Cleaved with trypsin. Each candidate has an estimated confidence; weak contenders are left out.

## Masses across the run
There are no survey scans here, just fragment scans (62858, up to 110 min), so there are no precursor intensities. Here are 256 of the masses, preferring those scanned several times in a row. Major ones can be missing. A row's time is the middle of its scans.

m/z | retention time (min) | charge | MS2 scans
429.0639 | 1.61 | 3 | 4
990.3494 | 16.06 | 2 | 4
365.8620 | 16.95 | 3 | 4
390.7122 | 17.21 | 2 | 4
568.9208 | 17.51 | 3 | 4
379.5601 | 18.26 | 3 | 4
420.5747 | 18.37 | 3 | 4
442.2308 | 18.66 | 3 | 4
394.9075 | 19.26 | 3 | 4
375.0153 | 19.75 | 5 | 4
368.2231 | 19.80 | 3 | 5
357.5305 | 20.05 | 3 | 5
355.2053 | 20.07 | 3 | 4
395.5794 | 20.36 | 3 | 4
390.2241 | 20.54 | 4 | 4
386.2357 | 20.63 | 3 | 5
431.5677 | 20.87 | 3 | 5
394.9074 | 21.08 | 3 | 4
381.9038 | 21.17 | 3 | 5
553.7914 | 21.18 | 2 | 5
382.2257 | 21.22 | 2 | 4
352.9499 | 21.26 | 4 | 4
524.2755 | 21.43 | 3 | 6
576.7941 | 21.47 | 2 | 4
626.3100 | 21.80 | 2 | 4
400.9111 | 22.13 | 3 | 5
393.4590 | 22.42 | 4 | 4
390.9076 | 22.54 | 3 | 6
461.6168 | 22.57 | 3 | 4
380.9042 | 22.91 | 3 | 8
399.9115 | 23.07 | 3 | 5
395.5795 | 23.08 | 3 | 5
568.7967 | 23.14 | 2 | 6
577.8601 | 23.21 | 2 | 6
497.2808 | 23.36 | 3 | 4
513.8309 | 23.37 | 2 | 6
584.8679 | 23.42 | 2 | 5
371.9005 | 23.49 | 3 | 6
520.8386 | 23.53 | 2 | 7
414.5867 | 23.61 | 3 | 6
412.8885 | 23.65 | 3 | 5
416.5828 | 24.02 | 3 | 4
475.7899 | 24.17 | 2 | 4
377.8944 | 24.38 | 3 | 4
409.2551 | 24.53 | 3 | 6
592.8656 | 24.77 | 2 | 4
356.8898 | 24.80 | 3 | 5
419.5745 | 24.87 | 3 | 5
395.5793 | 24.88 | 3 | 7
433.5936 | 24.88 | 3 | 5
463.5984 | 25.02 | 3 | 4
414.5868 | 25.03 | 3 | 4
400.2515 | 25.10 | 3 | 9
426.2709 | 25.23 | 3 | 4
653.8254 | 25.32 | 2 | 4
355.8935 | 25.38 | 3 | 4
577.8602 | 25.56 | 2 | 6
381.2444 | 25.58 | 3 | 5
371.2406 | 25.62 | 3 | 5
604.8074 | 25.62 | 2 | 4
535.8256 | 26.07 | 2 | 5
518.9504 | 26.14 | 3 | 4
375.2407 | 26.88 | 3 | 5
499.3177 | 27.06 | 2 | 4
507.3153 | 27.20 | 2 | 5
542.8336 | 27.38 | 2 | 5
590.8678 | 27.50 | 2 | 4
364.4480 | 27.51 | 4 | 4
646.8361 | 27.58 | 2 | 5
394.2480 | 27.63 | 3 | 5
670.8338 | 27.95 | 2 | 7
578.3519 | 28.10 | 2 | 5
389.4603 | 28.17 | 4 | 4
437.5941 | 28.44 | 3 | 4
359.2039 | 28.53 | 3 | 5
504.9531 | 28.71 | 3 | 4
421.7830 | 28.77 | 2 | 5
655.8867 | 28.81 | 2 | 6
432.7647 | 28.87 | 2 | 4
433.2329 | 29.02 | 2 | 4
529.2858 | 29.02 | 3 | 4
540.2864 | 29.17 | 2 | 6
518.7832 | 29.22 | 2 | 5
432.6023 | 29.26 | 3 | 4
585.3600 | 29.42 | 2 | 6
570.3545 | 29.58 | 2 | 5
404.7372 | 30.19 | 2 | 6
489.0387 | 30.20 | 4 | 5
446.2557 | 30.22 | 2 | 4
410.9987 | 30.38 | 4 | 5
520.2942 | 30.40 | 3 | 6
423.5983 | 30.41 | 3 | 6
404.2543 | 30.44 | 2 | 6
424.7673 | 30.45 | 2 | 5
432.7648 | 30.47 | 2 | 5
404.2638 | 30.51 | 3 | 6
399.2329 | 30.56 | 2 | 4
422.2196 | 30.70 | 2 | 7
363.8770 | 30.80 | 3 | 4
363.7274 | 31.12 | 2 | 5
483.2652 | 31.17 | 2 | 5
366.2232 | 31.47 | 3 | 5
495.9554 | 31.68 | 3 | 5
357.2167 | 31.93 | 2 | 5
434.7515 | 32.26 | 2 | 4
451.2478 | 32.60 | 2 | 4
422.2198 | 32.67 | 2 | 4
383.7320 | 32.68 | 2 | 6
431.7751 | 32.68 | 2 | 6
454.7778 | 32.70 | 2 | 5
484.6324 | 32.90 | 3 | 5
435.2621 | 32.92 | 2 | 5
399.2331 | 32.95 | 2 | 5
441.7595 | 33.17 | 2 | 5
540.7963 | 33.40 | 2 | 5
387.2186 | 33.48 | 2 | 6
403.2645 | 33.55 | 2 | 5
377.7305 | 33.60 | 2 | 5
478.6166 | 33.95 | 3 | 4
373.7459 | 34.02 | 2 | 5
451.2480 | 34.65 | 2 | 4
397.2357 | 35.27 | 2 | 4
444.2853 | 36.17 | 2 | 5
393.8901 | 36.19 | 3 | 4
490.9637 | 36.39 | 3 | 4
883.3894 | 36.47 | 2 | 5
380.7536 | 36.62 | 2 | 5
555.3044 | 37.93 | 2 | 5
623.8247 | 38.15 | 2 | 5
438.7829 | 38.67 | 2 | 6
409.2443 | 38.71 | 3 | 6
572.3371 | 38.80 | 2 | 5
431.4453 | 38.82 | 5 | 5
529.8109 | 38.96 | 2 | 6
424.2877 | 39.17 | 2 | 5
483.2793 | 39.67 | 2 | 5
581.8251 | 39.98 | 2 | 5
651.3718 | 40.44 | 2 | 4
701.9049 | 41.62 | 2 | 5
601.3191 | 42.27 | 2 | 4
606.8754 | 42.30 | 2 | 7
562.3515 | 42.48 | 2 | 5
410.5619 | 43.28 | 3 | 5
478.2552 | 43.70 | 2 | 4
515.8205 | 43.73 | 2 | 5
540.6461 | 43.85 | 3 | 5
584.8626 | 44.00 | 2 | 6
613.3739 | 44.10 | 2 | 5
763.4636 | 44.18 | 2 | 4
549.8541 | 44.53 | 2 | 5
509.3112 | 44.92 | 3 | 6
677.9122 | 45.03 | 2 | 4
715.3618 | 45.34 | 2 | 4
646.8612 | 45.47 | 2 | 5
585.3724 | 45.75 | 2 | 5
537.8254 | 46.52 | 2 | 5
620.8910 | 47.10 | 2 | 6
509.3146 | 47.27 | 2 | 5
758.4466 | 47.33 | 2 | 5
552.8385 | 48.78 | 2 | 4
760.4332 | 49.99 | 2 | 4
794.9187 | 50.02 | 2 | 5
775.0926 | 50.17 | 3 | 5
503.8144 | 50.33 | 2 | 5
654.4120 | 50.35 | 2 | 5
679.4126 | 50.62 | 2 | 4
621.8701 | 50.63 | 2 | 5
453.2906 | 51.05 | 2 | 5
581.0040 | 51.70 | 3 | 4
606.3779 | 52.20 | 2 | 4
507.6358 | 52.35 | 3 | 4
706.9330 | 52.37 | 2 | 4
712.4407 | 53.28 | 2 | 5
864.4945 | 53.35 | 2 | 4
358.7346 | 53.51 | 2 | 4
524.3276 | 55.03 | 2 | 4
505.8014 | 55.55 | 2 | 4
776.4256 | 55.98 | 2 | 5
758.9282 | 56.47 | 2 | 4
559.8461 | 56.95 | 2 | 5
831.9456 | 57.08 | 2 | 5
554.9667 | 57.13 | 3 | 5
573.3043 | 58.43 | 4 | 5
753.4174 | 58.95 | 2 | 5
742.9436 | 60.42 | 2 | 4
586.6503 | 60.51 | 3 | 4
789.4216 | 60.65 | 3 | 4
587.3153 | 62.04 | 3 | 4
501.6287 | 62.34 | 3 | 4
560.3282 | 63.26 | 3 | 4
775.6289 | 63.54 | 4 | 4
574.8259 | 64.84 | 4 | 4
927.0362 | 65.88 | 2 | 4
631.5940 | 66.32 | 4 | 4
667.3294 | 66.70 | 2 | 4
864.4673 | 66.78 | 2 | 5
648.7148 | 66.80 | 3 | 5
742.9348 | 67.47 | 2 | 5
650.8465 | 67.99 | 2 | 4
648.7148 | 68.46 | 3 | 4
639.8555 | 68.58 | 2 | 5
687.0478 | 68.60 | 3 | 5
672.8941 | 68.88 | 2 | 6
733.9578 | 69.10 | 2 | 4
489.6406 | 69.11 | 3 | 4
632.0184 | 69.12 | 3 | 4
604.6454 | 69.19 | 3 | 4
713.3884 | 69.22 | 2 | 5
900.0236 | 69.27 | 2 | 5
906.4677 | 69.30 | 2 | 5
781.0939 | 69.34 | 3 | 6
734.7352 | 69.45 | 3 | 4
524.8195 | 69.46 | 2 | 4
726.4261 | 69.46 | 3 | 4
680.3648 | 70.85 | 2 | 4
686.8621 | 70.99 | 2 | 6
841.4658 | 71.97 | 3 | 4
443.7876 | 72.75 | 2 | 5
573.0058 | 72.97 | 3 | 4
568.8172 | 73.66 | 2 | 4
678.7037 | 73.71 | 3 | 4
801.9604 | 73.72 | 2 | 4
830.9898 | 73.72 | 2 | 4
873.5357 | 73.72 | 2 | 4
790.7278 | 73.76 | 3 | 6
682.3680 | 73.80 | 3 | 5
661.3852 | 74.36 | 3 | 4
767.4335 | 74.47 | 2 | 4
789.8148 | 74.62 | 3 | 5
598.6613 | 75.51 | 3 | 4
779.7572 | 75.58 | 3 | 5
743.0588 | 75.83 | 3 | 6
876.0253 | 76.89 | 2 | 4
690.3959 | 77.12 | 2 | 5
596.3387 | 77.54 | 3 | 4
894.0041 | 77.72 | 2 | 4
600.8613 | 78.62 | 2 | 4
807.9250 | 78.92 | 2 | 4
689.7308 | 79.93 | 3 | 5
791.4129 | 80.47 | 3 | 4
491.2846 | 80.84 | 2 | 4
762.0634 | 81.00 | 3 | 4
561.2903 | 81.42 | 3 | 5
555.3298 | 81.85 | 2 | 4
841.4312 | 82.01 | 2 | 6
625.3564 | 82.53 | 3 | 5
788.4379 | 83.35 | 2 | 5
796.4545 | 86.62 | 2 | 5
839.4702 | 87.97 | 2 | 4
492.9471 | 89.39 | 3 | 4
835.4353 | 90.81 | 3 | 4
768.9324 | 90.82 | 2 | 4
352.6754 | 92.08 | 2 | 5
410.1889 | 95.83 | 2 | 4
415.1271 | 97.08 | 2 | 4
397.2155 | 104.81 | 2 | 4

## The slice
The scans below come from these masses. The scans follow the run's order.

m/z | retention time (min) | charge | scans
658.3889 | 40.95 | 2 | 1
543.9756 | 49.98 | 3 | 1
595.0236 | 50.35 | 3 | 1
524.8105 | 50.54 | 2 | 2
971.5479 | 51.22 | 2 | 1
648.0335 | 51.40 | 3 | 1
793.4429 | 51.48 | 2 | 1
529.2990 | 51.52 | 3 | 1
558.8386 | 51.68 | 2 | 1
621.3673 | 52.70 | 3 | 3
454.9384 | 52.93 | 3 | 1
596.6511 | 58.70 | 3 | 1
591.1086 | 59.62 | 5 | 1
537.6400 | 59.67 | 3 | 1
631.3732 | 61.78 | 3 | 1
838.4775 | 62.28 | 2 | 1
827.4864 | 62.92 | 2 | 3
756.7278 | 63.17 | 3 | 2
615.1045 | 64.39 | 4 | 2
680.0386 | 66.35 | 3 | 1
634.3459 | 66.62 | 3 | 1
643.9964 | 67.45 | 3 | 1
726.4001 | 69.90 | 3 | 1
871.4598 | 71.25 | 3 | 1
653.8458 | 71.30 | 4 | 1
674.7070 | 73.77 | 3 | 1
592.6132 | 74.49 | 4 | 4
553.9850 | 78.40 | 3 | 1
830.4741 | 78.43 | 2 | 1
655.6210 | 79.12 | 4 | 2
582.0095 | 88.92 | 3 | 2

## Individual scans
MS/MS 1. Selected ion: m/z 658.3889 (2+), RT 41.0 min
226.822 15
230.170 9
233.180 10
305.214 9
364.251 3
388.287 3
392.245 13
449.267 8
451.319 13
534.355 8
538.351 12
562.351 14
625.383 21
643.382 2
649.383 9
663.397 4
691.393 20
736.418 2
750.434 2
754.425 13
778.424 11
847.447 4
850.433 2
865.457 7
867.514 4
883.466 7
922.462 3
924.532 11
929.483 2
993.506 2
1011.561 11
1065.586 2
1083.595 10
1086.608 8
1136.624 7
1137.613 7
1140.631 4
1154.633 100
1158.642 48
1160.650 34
Labelled peaks:
305.21,tag ion
364.25,a1
392.25,b1
449.27,b2
451.32,y1
534.36,a3
538.35,y2
562.35,b3
625.38,y3
649.38,p-H2O^2
663.40,a4
691.39,b4
736.42,y4-H2O
750.43,a5
754.43,y4
778.42,b5
847.45,b6-H2O
865.46,b6
867.51,y5
924.53,y6
Possible identities: {"[+304.2071]-SGLESSK[+304.2071]": "firm, 99%"}

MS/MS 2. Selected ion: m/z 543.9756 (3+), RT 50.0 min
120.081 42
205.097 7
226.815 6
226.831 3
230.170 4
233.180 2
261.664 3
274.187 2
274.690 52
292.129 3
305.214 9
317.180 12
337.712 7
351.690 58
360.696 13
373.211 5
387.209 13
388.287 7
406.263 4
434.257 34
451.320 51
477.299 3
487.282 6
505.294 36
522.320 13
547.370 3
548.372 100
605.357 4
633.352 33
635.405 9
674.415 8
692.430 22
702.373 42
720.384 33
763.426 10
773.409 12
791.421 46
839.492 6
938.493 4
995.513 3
Labelled peaks:
120.08,F immonium
205.10,int. FG
274.69,y2^2
292.13,int. FGS
305.21,tag ion
337.71,y4-H2O^2
406.26,a1
434.26,b1
451.32,y1
477.30,a2
487.28,b2-H2O
505.29,b2
548.37,y2
605.36,a3
633.35,b3
635.41,y3
674.42,y4-H2O
692.43,y4
702.37,b4-H2O
720.38,b4
763.43,a5
773.41,b5-H2O
791.42,b5
839.49,y5
938.49,b6
995.51,b7
Possible identities: {"[+304.2071]-EAQSAFGSPK[+304.2071]": "firm, 99%"}

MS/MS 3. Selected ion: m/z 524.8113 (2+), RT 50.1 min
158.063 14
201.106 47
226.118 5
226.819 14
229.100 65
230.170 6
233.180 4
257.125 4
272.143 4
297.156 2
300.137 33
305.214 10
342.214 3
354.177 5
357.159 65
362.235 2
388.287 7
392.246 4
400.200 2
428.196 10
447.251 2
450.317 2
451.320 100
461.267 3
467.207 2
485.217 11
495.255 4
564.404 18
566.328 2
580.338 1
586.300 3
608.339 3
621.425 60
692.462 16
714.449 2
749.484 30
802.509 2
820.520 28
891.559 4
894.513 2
Labelled peaks:
201.11,a2
226.12,int. PQ
229.10,b2
257.13,int. QAG
297.16,int. PQA
305.21,tag ion
354.18,int. PQAG
357.16,b3
400.20,a4
428.20,b4
451.32,y1
467.21,b5-H2O
485.22,b5
564.40,y2
621.43,y3
692.46,y4
820.52,y5
Possible identities: {"MPQAGLK[+304.2071]": "fair, 65%", "MPQALGK[+304.2071]": "speculative, 10%", "another sequence or form": "speculative, 25%"}

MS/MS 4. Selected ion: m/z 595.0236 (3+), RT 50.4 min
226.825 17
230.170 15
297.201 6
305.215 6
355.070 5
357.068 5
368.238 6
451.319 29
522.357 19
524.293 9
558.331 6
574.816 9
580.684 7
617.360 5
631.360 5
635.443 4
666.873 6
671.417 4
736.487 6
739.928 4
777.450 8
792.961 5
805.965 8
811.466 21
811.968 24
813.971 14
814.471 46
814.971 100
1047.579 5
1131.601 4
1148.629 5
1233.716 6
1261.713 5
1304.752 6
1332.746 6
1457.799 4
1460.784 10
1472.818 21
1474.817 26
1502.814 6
Labelled peaks:
305.22,tag ion
451.32,y1
522.36,y2
524.29,b6^2
558.33,b2-NH3
574.82,b7^2
631.36,b8^2
635.44,y3
666.87,b9^2
671.42,b3-NH3
736.49,y4
1047.58,b6
1131.60,b7-NH3
1148.63,b7
1233.72,a8
1261.71,b8
1304.75,a9
1332.75,b9
Possible identities: {"[+304.2071]-NRITEETLAK[+304.2071]": "good, 90%"}

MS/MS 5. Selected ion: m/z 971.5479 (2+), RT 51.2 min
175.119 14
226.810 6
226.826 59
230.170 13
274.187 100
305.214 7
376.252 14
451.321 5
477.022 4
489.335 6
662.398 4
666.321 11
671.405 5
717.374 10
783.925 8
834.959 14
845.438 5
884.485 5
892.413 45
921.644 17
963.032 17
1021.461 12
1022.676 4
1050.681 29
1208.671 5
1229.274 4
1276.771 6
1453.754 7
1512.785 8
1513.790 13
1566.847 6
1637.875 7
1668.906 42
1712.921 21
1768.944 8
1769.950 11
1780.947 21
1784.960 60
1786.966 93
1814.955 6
Labelled peaks:
175.12,y1
274.19,y2
305.21,tag ion
376.25,b1
489.34,b2
666.32,y5
783.93,y10^2
834.96,b9^2
884.49,b10^2
892.41,y7
921.64,b3
963.03,p-NH3^2
1021.46,y8
1050.68,b4
1276.77,b6
1453.75,y9
1566.85,y10
1668.91,b9
Possible identities: {"[+304.2071]-ALK[+304.2071]EPENYDVR": "firm, 99%"}

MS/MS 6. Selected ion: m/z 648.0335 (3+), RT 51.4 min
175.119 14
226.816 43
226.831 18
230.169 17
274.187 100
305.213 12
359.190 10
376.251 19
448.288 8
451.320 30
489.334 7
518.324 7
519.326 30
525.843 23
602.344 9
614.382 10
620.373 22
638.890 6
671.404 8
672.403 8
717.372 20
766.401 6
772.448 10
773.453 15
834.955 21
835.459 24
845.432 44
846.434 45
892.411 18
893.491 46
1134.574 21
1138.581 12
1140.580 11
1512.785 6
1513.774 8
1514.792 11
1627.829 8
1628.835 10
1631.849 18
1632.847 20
Same neutral mass as scan 5, in a different charge state and at about the same time. The peaks in common include that scan's b1, b2, b9^2, y1, y2 and y7.
Labelled peaks:
175.12,y1
274.19,y2
305.21,tag ion
376.25,b1
489.33,b2
525.84,b4^2
638.89,b6^2
834.96,b9^2
835.46,b9^2 isotope
892.41,y7
Possible identities: {"[+304.2071]-ALK[+304.2071]EPENYDVR": "firm, 99%"}

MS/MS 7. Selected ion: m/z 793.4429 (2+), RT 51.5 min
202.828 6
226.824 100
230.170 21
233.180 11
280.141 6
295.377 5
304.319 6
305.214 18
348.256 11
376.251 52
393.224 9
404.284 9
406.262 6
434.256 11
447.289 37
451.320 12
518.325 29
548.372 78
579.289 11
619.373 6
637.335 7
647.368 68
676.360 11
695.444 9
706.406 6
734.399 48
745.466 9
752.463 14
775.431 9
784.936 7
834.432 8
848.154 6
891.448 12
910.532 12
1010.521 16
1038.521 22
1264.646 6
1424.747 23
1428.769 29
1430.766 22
Labelled peaks:
305.21,tag ion
406.26,a1
434.26,b1
451.32,y1
548.37,y2
676.36,b4
695.44,y3
752.46,y4
784.94,p-NH3^2
834.43,b6
891.45,b7
910.53,y6
1010.52,a8
1038.52,b8
Possible identities: {"[+304.2071]-ENGAGTGFPK[+304.2071]": "firm, 99%"}

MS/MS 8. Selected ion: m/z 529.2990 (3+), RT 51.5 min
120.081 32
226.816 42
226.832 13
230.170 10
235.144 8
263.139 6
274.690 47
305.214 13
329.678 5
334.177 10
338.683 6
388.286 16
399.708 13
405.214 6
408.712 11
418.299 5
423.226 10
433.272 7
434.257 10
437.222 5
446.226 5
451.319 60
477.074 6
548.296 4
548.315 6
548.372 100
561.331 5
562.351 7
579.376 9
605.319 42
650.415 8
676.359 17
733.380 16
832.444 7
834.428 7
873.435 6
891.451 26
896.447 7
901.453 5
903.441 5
The same neutral mass as scan 7, at another charge and at about the same time. Recurring here: that scan's b1, b4, b6, b7, y1 and y2.
Labelled peaks:
120.08,F immonium
274.69,y2^2
305.21,tag ion
434.26,b1
451.32,y1
548.30,b2
548.37,y2
605.32,b3
676.36,b4
733.38,b5
834.43,b6
873.44,b7-H2O
891.45,b7
Possible identities: {"[+304.2071]-ENGAGTGFPK[+304.2071]": "firm, 99%"}

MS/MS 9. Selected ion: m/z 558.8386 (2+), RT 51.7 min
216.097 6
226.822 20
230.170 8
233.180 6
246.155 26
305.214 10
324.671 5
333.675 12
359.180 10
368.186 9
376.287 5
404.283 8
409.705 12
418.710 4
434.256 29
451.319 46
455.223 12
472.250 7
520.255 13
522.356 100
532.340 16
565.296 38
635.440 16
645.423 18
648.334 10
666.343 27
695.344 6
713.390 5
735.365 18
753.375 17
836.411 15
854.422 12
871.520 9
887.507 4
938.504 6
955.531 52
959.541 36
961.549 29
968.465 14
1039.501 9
Labelled peaks: none
Possible identities: unassigned
Some peaks fit a peptide that may have been co-isolated: [+304.2071]-EMTSTNAIAK[+304.2071], 3+, precursor 558.65. Ions: y1 451.32, y2 522.36, b2 565.30, y3 635.44, b3 666.34, b4 753.38, b5 854.42, b6 968.47, b7 1039.50

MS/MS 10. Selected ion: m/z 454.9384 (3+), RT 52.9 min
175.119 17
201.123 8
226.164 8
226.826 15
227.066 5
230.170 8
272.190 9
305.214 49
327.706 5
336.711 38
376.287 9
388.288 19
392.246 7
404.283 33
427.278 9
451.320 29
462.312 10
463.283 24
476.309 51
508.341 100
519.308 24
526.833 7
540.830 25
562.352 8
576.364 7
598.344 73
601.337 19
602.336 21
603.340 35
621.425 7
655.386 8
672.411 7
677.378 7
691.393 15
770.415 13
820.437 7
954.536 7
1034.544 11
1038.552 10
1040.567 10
Labelled peaks:
175.12,y1
272.19,y4^2
305.21,tag ion
327.71,y5-H2O^2
336.71,y5^2
392.25,b1
427.28,y3-NH3
463.28,b2
576.36,b3
655.39,y5-NH3
672.41,y5
691.39,b4
770.42,y6-NH3
820.44,b5
954.54,y8-NH3
Possible identities: {"[+304.2071]-SAIDEVIRR": "firm, 99%"}

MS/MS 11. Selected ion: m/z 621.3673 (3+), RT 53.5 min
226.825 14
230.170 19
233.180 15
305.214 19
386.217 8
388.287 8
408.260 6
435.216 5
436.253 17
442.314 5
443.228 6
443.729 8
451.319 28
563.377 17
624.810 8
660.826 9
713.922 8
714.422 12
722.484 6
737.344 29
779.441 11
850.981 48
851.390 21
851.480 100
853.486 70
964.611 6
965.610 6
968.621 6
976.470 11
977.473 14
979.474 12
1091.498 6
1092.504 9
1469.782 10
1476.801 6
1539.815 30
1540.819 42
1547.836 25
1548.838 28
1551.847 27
Labelled peaks:
305.21,tag ion
408.26,a1
436.25,b1
442.31,y2^2
451.32,y1
563.38,y4^2
713.92,y7^2
714.42,y7^2 isotope
737.34,b4
979.47,b6
Possible identities: {"[+304.2071]-MGEDLEK[+304.2071]K[+304.2071]": "firm, 99%"}

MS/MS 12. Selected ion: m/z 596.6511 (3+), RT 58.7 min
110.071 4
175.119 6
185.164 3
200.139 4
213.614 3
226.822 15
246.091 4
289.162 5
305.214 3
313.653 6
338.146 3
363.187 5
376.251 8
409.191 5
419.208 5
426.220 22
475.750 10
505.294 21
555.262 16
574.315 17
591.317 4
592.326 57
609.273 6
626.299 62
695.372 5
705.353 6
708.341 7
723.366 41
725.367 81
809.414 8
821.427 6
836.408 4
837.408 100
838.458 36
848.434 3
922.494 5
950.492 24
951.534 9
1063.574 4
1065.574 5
Labelled peaks:
110.07,H immonium
175.12,y1
213.61,y3^2
246.09,int. MN
289.16,y2
305.21,tag ion
313.65,y5^2
338.15,int. AEH
363.19,y6^2
376.25,b1
409.19,y3-NH3
426.22,y3
505.29,b2
555.26,y4
574.32,b3-H2O
592.33,b3
609.27,y5-NH3
626.30,y5
695.37,a4
705.35,b4-H2O
708.34,y6-NH3
723.37,b4
725.37,y6
809.41,a5
821.43,y7-NH3
837.41,b5
838.46,y7
922.49,a6
950.49,b6
951.53,y8
1063.57,b7
1065.57,y9
Possible identities: {"[+304.2071]-AESMNLLVAEHNR": "firm, 99%"}

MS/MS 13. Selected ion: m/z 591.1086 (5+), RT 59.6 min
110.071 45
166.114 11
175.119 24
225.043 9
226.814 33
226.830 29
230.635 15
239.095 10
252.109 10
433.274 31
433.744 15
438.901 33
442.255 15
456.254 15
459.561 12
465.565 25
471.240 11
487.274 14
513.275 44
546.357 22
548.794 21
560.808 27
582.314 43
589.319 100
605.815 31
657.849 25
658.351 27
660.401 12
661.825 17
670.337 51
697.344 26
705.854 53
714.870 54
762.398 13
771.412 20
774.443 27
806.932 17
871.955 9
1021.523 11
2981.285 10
Labelled peaks:
110.07,H immonium
166.11,y2^2
175.12,y1
230.64,y3^2
252.11,int. NH
433.27,b1
438.90,y11^3
442.26,y3-H2O
456.25,b5^2
487.27,y8^2
513.28,b6^2
546.36,b2
548.79,b7^2
560.81,y9^2
589.32,y10^2
605.82,b8^2
657.85,y11^2
658.35,y11^2 isotope
660.40,b3
661.83,b9-NH3^2
670.34,b9^2
697.34,b10-NH3^2
705.85,b10^2
714.87,y12^2
762.40,b11^2
771.41,y13^2
774.44,b4
806.93,y14^2
Possible identities: {"[+304.2071]-QINNHNANEAINHGFALVTEERR": "firm, 99%"}

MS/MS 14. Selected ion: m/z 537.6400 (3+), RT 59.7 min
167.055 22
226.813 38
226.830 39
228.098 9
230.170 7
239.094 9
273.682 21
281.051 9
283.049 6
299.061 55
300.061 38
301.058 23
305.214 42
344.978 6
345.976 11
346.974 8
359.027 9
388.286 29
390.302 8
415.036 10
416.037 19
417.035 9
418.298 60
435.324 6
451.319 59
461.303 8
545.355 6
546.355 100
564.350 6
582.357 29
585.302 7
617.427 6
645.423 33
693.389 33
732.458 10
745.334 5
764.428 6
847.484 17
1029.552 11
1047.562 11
Labelled peaks:
305.21,tag ion
390.30,a1
418.30,b1
451.32,y1
546.36,b2
564.35,y2-H2O
582.36,y2
617.43,a3
645.42,b3
693.39,y3
732.46,b4
764.43,y4
847.48,b5
1029.55,b7
Possible identities: {"[+304.2071]-IQVSDAE[-18.0106]MK[+304.2071]": "good, 90%"}

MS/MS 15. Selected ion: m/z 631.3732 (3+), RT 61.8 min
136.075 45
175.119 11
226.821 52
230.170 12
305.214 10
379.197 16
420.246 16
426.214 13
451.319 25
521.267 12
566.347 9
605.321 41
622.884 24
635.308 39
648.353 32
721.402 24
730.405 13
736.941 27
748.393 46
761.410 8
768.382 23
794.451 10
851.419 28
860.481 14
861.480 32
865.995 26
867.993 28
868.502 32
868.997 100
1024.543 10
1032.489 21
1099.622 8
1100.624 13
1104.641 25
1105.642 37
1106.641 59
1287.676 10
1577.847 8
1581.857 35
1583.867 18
Labelled peaks:
305.21,tag ion
420.25,b1
451.32,y1
566.35,y2
622.88,y8^2
648.35,b3
721.40,b10^2
736.94,y10^2
Possible identities: {"[+304.2071]-DVEPIRQALDK[+304.2071]": "tentative, 40%", "another sequence or form": "tentative, 60%"}
Probable second peptide in the scan: [+304.2071]-NGEYTYIINTTSGR, 3+, precursor 631.66. Ions: y1 175.12, y5 521.27, b3 605.32, y6 635.31, y7 748.39, b4 768.38, y8 861.48, y9 1024.54, b6 1032.49

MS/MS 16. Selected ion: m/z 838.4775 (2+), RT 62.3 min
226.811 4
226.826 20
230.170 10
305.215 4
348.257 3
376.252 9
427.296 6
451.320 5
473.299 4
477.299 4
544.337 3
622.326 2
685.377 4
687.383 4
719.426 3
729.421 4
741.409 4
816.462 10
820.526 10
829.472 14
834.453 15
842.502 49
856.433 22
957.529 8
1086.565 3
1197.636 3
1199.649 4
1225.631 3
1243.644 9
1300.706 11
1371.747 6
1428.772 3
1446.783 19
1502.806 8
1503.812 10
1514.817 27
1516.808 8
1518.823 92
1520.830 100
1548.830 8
Labelled peaks: none
Possible identities: no confident match

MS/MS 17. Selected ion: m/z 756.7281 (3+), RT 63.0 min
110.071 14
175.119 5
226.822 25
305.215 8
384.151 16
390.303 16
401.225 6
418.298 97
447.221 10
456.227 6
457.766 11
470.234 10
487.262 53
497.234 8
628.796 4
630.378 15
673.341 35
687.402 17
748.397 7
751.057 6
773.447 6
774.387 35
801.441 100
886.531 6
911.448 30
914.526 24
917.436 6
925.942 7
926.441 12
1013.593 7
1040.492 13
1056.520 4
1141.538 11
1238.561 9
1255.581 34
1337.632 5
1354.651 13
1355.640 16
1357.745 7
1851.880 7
Labelled peaks:
110.07,H immonium
175.12,y1
305.22,tag ion
384.15,int. PDGN
390.30,a1
418.30,b1
447.22,y7-H2O^2
456.23,y7^2
470.23,y4-NH3
487.26,y4
497.23,int. PDGNI
630.38,b3
673.34,y5
687.40,b4
751.06,p-NH3^3
773.45,a5
774.39,y6
801.44,b5
886.53,a6
911.45,y7
914.53,b6
917.44,y16-NH3^2
925.94,y16^2
926.44,y16^2 isotope
1013.59,b7
1040.49,y8
1141.54,y9
1238.56,y10-NH3
1255.58,y10
1337.63,y11-NH3
1354.65,y11
Possible identities: {"[+304.2071]-IPDGNIVNTEHTWPQSR": "firm, 99%"}

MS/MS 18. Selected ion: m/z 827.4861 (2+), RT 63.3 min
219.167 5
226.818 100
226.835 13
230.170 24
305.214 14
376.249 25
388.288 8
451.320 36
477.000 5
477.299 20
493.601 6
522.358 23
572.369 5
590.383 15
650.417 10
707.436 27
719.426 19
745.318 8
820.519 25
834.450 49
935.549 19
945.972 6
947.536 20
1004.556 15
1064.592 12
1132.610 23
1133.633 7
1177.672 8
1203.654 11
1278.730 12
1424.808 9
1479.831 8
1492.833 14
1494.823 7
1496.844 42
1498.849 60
Labelled peaks:
305.21,tag ion
376.25,b1
451.32,y1
477.30,b2
522.36,y2
572.37,b3-H2O
590.38,b3
650.42,y3
707.44,y4
719.43,b4
820.52,y5
834.45,b5
935.55,y6
947.54,b6
1004.56,b7
1064.59,y7
1132.61,b8
1177.67,y8
1203.65,b9
1278.73,y9
Possible identities: {"[+304.2071]-ATLEDLGQAK[+304.2071]": "firm, 99%"}

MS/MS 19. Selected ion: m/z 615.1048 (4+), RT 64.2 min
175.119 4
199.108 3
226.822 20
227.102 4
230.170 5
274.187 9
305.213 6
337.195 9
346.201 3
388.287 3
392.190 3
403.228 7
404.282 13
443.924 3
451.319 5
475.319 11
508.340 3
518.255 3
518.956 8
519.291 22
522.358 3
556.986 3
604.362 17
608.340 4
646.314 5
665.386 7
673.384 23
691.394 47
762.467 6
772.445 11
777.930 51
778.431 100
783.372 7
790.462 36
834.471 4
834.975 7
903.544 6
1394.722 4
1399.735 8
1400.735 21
Labelled peaks:
175.12,y1
199.11,int. PE-CO
227.10,int. PE
274.19,y2
305.21,tag ion
392.19,y6^2
403.23,y3
404.28,b1
475.32,b2
518.26,y4
518.96,y10^3
604.36,b3
608.34,y7^2
646.31,y5
673.38,b4-H2O
691.39,b4
762.47,a5
772.45,b5-H2O
777.93,y10^2
783.37,y6
790.46,b5
834.47,y11^2
903.54,b6
Possible identities: {"[+304.2071]-VAESVIPEIK[+304.2071]HQDEVR": "firm, 99%"}

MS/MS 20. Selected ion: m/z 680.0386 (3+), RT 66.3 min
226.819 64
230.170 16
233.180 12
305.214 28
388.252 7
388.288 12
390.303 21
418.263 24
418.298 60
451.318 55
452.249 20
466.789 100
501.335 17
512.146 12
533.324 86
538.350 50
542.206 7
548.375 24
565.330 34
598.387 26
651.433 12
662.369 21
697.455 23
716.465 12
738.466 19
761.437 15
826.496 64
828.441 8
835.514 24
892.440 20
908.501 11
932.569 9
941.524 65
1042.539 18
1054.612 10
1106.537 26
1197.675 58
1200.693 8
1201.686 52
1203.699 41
Labelled peaks:
305.21,tag ion
418.26,y5^2
451.32,y1
452.25,b1
466.79,y6^2
501.34,b2-CH4SO
538.35,y2
542.21,int. PDDVD
565.33,b2
598.39,b3-CH4SO
651.43,y3
738.47,y4
828.44,b5-CH4SO
835.51,y5
892.44,b5
932.57,y6
1042.54,b7-CH4SO
1106.54,b7
Possible identities: {"[+304.2071]-M[+15.9949]LPDDVDPPSISK[+304.2071]": "firm, 99%"}

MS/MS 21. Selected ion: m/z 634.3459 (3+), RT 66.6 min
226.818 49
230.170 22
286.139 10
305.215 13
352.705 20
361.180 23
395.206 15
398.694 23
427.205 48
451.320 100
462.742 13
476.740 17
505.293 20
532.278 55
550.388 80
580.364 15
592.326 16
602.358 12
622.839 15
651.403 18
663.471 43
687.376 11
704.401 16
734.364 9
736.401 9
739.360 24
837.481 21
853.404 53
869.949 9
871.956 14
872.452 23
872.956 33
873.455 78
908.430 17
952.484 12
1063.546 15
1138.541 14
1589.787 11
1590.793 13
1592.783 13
Labelled peaks:
305.22,tag ion
352.71,b3^2
451.32,y1
532.28,b6^2
580.36,y2
651.40,y3
687.38,b3-NH3
704.40,b3
837.48,y4
1063.55,b6
Possible identities: {"[+304.2071]-QRDPFDWAEK[+304.2071] with an M+1 precursor": "firm, 99%"}

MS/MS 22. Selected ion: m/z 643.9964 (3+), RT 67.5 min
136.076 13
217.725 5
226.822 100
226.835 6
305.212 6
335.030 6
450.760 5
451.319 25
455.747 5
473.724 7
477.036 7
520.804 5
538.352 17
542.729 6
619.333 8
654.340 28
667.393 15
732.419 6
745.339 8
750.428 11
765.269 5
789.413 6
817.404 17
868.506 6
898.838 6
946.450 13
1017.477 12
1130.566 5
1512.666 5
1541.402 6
Labelled peaks:
136.08,Y immonium
305.21,tag ion
451.32,y1
538.35,y2
654.34,b3
667.39,y3
750.43,y4-CH4SO
789.41,a4
817.40,b4
946.45,b5
1017.48,b6
Possible identities: {"[+304.2071]-SDFYEAVM[+15.9949]ESK[+304.2071]": "firm, 99%"}

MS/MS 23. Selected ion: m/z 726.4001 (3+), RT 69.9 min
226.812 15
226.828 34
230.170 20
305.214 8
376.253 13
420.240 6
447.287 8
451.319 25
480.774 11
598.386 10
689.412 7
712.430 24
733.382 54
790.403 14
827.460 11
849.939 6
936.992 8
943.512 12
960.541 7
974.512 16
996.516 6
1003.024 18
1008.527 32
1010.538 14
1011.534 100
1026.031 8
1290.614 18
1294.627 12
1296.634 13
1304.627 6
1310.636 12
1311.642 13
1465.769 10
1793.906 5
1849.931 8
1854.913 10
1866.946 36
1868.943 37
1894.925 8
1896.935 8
Labelled peaks:
305.21,tag ion
376.25,b1
447.29,b2
451.32,y1
480.77,b6^2
598.39,y2
689.41,b4
712.43,y3
733.38,b11^2
790.40,b12^2
827.46,y4
943.51,b6-NH3
960.54,b6
1465.77,b11
Possible identities: {"[+304.2071]-AAIERDFGSVDNFK[+304.2071]": "firm, 99%"}

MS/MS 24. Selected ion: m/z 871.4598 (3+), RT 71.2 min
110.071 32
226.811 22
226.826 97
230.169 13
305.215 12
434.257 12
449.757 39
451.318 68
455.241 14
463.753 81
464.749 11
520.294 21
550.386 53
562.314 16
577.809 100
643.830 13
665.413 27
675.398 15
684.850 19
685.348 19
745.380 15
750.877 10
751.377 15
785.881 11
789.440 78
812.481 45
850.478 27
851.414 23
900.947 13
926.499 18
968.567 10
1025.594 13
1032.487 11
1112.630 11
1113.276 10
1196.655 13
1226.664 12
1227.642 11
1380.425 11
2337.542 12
Labelled peaks:
110.07,H immonium
305.22,tag ion
434.26,b1
451.32,y1
455.24,b5-NH3^2
463.75,b5^2
520.29,b6^2
550.39,y2
562.31,b2
577.81,b7^2
665.41,y3
675.40,b3
684.85,b9-H2O^2
685.35,b9-H2O^2 isotope
750.88,b10^2
751.38,b10^2 isotope
785.88,b11-NH3^2
789.44,b4
812.48,y4
851.41,b13^2
900.95,b14^2
926.50,b5
968.57,y6
1025.59,y7
1112.63,y8
1226.66,y9
Possible identities: {"[+304.2071]-EQLNHIDMTNSGGVFDVK[+304.2071]": "firm, 99%"}

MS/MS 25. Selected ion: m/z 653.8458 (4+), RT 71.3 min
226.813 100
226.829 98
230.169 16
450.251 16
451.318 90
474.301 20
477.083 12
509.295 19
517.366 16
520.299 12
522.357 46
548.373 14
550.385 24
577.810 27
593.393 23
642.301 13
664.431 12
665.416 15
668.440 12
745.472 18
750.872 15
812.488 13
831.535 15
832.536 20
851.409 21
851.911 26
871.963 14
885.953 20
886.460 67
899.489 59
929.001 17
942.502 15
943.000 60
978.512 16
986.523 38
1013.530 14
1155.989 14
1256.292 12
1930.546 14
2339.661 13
Same neutral mass as scan 24, in a different charge state and at about the same time. Shared peaks include that scan's b6^2, b7^2, b10^2, b13^2, y1, y2, y3 and y4.
Labelled peaks:
451.32,y1
520.30,b6^2
550.39,y2
577.81,b7^2
665.42,y3
750.87,b10^2
812.49,y4
851.41,b13^2
851.91,b13^2 isotope
Possible identities: {"[+304.2071]-EQLNHIDMTNSGGVFDVK[+304.2071]": "good, 90%"}

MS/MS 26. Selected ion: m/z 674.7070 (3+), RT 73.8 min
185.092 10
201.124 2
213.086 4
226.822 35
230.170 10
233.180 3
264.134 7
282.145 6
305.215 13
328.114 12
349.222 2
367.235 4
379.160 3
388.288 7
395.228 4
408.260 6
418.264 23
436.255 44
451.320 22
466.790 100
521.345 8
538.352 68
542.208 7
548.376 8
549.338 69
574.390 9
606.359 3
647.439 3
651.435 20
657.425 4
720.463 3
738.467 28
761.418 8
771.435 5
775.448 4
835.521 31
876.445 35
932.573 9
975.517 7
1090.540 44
Compared with scan 20, the neutral mass is about 15.99 Da lighter. Recurring here: scan 20's y1, y2, y3, y4, y5, y5^2, y6 and y6^2. Shifted by that mass: that scan's b1 to 436.26, b2 to 549.34, b5 to 876.45, b7 to 1090.54.
Labelled peaks:
185.09,int. PS
201.12,int. SI
213.09,int. PD
264.13,int. PPS-H2O
282.15,int. PPS
305.22,tag ion
328.11,int. PDD
395.23,int. PPSI
408.26,a1
418.26,y5^2
436.26,b1
451.32,y1
466.79,y6^2
521.35,a2
538.35,y2
542.21,int. PDDVD
549.34,b2
651.44,y3
720.46,y4-H2O
738.47,y4
761.42,b4
835.52,y5
876.45,b5
932.57,y6
975.52,b6
1090.54,b7
Possible identities: {"[+304.2071]-MLPDDVDPPSISK[+304.2071]": "firm, 99%"}

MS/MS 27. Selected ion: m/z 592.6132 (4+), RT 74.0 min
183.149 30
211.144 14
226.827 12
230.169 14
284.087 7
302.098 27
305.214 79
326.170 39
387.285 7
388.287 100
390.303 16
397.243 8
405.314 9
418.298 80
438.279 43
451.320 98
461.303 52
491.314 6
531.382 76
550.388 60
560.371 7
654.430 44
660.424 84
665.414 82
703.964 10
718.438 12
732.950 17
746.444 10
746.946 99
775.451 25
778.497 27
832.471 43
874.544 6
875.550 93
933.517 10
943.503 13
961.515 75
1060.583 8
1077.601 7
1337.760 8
Labelled peaks:
183.15,int. PL-CO
211.14,int. PL
284.09,int. EN[+0.9840]G-H2O
302.10,int. EN[+0.9840]G
305.21,tag ion
326.17,int. PLD
390.30,a1
418.30,b1
438.28,y5^2
451.32,y1
531.38,b2
550.39,y2
654.43,y6^2
660.42,b3
665.41,y3
703.96,y7^2
718.44,int. GEVK[+304.2071]
746.95,b8^2
775.45,b4
778.50,y4
832.47,b5
875.55,y5
933.52,a6
943.50,b6-H2O
961.52,b6
1060.58,b7
Possible identities: {"[+304.2071]-ILEN[+0.9840]GEVK[+304.2071]PLDVK[+304.2071]": "firm, 99%"}

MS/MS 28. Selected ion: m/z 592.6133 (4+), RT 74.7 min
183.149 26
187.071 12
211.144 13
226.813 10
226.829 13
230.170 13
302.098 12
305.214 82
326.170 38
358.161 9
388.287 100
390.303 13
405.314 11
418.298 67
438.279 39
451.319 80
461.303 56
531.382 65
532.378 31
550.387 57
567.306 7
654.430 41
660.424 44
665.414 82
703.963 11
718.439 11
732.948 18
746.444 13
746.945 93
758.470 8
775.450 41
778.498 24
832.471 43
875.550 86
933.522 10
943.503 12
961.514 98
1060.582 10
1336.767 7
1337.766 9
Same precursor as scan 27. Recurring here: that scan's y1, y2, y3, y4, y5, y5^2, y6^2 and y7^2.
Labelled peaks:
183.15,int. PL-CO
187.07,int. GE
211.14,int. PL
302.10,int. EN[+0.9840]G
305.21,tag ion
326.17,int. PLD
358.16,int. LEN[+0.9840]
390.30,a1
418.30,b1
438.28,y5^2
451.32,y1
531.38,b2
532.38,y2-H2O
550.39,y2
654.43,y6^2
660.42,b3
665.41,y3
703.96,y7^2
718.44,int. GEVK[+304.2071]
746.95,b8^2
758.47,int. EVK[+304.2071]P
775.45,b4
778.50,y4
832.47,b5
875.55,y5
933.52,a6
943.50,b6-H2O
961.51,b6
1060.58,b7
Possible identities: {"[+304.2071]-ILEN[+0.9840]GEVK[+304.2071]PLDVK[+304.2071]": "firm, 99%"}

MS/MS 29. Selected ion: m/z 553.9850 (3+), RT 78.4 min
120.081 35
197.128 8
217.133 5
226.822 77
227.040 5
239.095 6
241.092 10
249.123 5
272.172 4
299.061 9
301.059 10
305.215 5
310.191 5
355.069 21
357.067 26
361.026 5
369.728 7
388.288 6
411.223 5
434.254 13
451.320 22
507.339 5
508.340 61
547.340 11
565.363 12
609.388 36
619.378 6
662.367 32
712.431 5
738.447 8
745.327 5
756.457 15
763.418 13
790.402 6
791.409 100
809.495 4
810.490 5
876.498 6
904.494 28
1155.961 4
Labelled peaks:
120.08,F immonium
249.12,int. FT
305.22,tag ion
369.73,y4-H2O^2
434.25,b1
451.32,y1
508.34,y2
547.34,b2
609.39,y3
662.37,b3
738.45,y4-H2O
756.46,y4
763.42,a4
791.41,b4
876.50,a5
904.49,b5
Possible identities: {"[+304.2071]-EIDEIFTGK[+304.2071]": "firm, 99%"}

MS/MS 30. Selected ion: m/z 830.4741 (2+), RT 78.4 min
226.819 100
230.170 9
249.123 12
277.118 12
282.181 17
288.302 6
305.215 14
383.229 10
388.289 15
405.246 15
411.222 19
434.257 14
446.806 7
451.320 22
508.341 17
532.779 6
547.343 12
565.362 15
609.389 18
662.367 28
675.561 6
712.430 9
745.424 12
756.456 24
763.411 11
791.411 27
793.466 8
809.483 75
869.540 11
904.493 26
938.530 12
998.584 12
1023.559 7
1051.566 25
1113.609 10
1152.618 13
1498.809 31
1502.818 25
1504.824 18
Same neutral mass as scan 29, in a different charge state and at about the same time. Recurring here: that scan's b2, b3, b4, b5, y1, y2, y3 and y4.
Labelled peaks:
305.22,tag ion
434.26,b1
451.32,y1
508.34,y2
547.34,b2
609.39,y3
662.37,b3
756.46,y4
763.41,a4
791.41,b4
869.54,y5
904.49,b5
998.58,y6
1051.57,b6
1113.61,y7
1152.62,b7
Possible identities: {"[+304.2071]-EIDEIFTGK[+304.2071]": "firm, 99%"}

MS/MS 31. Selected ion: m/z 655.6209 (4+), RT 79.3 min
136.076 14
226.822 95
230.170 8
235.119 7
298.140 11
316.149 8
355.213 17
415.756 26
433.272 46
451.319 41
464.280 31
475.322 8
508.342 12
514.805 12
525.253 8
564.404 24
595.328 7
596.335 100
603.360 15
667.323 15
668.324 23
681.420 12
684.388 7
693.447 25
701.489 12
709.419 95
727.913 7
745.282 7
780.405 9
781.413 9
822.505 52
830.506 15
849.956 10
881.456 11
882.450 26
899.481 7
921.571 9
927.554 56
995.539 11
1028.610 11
Labelled peaks:
136.08,Y immonium
235.12,int. PH
415.76,y4^2
433.27,b1
451.32,y1
464.28,y5^2
514.81,y6^2
564.40,y2
596.34,b2
681.42,a3
693.45,y3
709.42,b3
727.91,y10^2
822.51,b4
830.51,y4
849.96,y12^2
899.48,y13^2
921.57,b5
927.55,y5
1028.61,y6
Possible identities: {"[+304.2071]-QYLIVDEAQNLTPHEIK[+304.2071]": "firm, 99%"}

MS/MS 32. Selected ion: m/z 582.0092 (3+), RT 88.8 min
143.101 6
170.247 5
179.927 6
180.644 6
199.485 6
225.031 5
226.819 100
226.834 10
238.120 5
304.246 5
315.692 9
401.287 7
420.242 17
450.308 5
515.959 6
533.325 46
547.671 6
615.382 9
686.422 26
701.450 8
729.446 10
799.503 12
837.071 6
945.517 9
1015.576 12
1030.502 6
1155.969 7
Labelled peaks:
401.29,y3
420.24,b1
533.33,b2
615.38,y5
686.42,y6
701.45,a4
729.45,b4
799.50,y7
945.52,b6
1015.58,y9
Possible identities: {"[+304.2071]-DIPVSEIAVDLIR": "firm, 99%"}

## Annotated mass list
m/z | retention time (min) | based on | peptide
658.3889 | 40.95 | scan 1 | [+304.2071]-SGLESSK[+304.2071]
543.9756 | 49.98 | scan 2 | [+304.2071]-EAQSAFGSPK[+304.2071]
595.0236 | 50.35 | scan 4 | [+304.2071]-NRITEETLAK[+304.2071]
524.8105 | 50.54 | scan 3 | MPQAGLK[+304.2071] (uncertain)
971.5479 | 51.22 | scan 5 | [+304.2071]-ALK[+304.2071]EPENYDVR
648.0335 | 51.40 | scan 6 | [+304.2071]-ALK[+304.2071]EPENYDVR
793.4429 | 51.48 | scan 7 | [+304.2071]-ENGAGTGFPK[+304.2071]
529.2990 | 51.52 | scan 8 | [+304.2071]-ENGAGTGFPK[+304.2071]
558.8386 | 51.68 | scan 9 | unknown
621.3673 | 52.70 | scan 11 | [+304.2071]-MGEDLEK[+304.2071]K[+304.2071]
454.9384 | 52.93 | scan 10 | [+304.2071]-SAIDEVIRR
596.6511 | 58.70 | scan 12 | [+304.2071]-AESMNLLVAEHNR
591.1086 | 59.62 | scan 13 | [+304.2071]-QINNHNANEAINHGFALVTEERR
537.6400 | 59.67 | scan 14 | [+304.2071]-IQVSDAE[-18.0106]MK[+304.2071]
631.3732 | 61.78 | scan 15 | [+304.2071]-DVEPIRQALDK[+304.2071] (only a guess)
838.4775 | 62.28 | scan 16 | unknown
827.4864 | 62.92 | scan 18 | [+304.2071]-ATLEDLGQAK[+304.2071]
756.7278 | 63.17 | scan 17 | [+304.2071]-IPDGNIVNTEHTWPQSR
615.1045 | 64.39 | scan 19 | [+304.2071]-VAESVIPEIK[+304.2071]HQDEVR
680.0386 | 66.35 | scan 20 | [+304.2071]-M[+15.9949]LPDDVDPPSISK[+304.2071]
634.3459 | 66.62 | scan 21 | [+304.2071]-QRDPFDWAEK[+304.2071] with an M+1 precursor
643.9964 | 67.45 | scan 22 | [+304.2071]-SDFYEAVM[+15.9949]ESK[+304.2071]
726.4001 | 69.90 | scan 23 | [+304.2071]-AAIERDFGSVDNFK[+304.2071]
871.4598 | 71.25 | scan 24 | [+304.2071]-EQLNHIDMTNSGGVFDVK[+304.2071]
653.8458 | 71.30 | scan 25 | [+304.2071]-EQLNHIDMTNSGGVFDVK[+304.2071]
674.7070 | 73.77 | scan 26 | [+304.2071]-MLPDDVDPPSISK[+304.2071]
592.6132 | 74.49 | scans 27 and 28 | [+304.2071]-ILEN[+0.9840]GEVK[+304.2071]PLDVK[+304.2071]
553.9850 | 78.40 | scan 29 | [+304.2071]-EIDEIFTGK[+304.2071]
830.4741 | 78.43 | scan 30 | [+304.2071]-EIDEIFTGK[+304.2071]
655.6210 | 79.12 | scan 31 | [+304.2071]-QYLIVDEAQNLTPHEIK[+304.2071]
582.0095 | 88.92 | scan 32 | [+304.2071]-DIPVSEIAVDLIR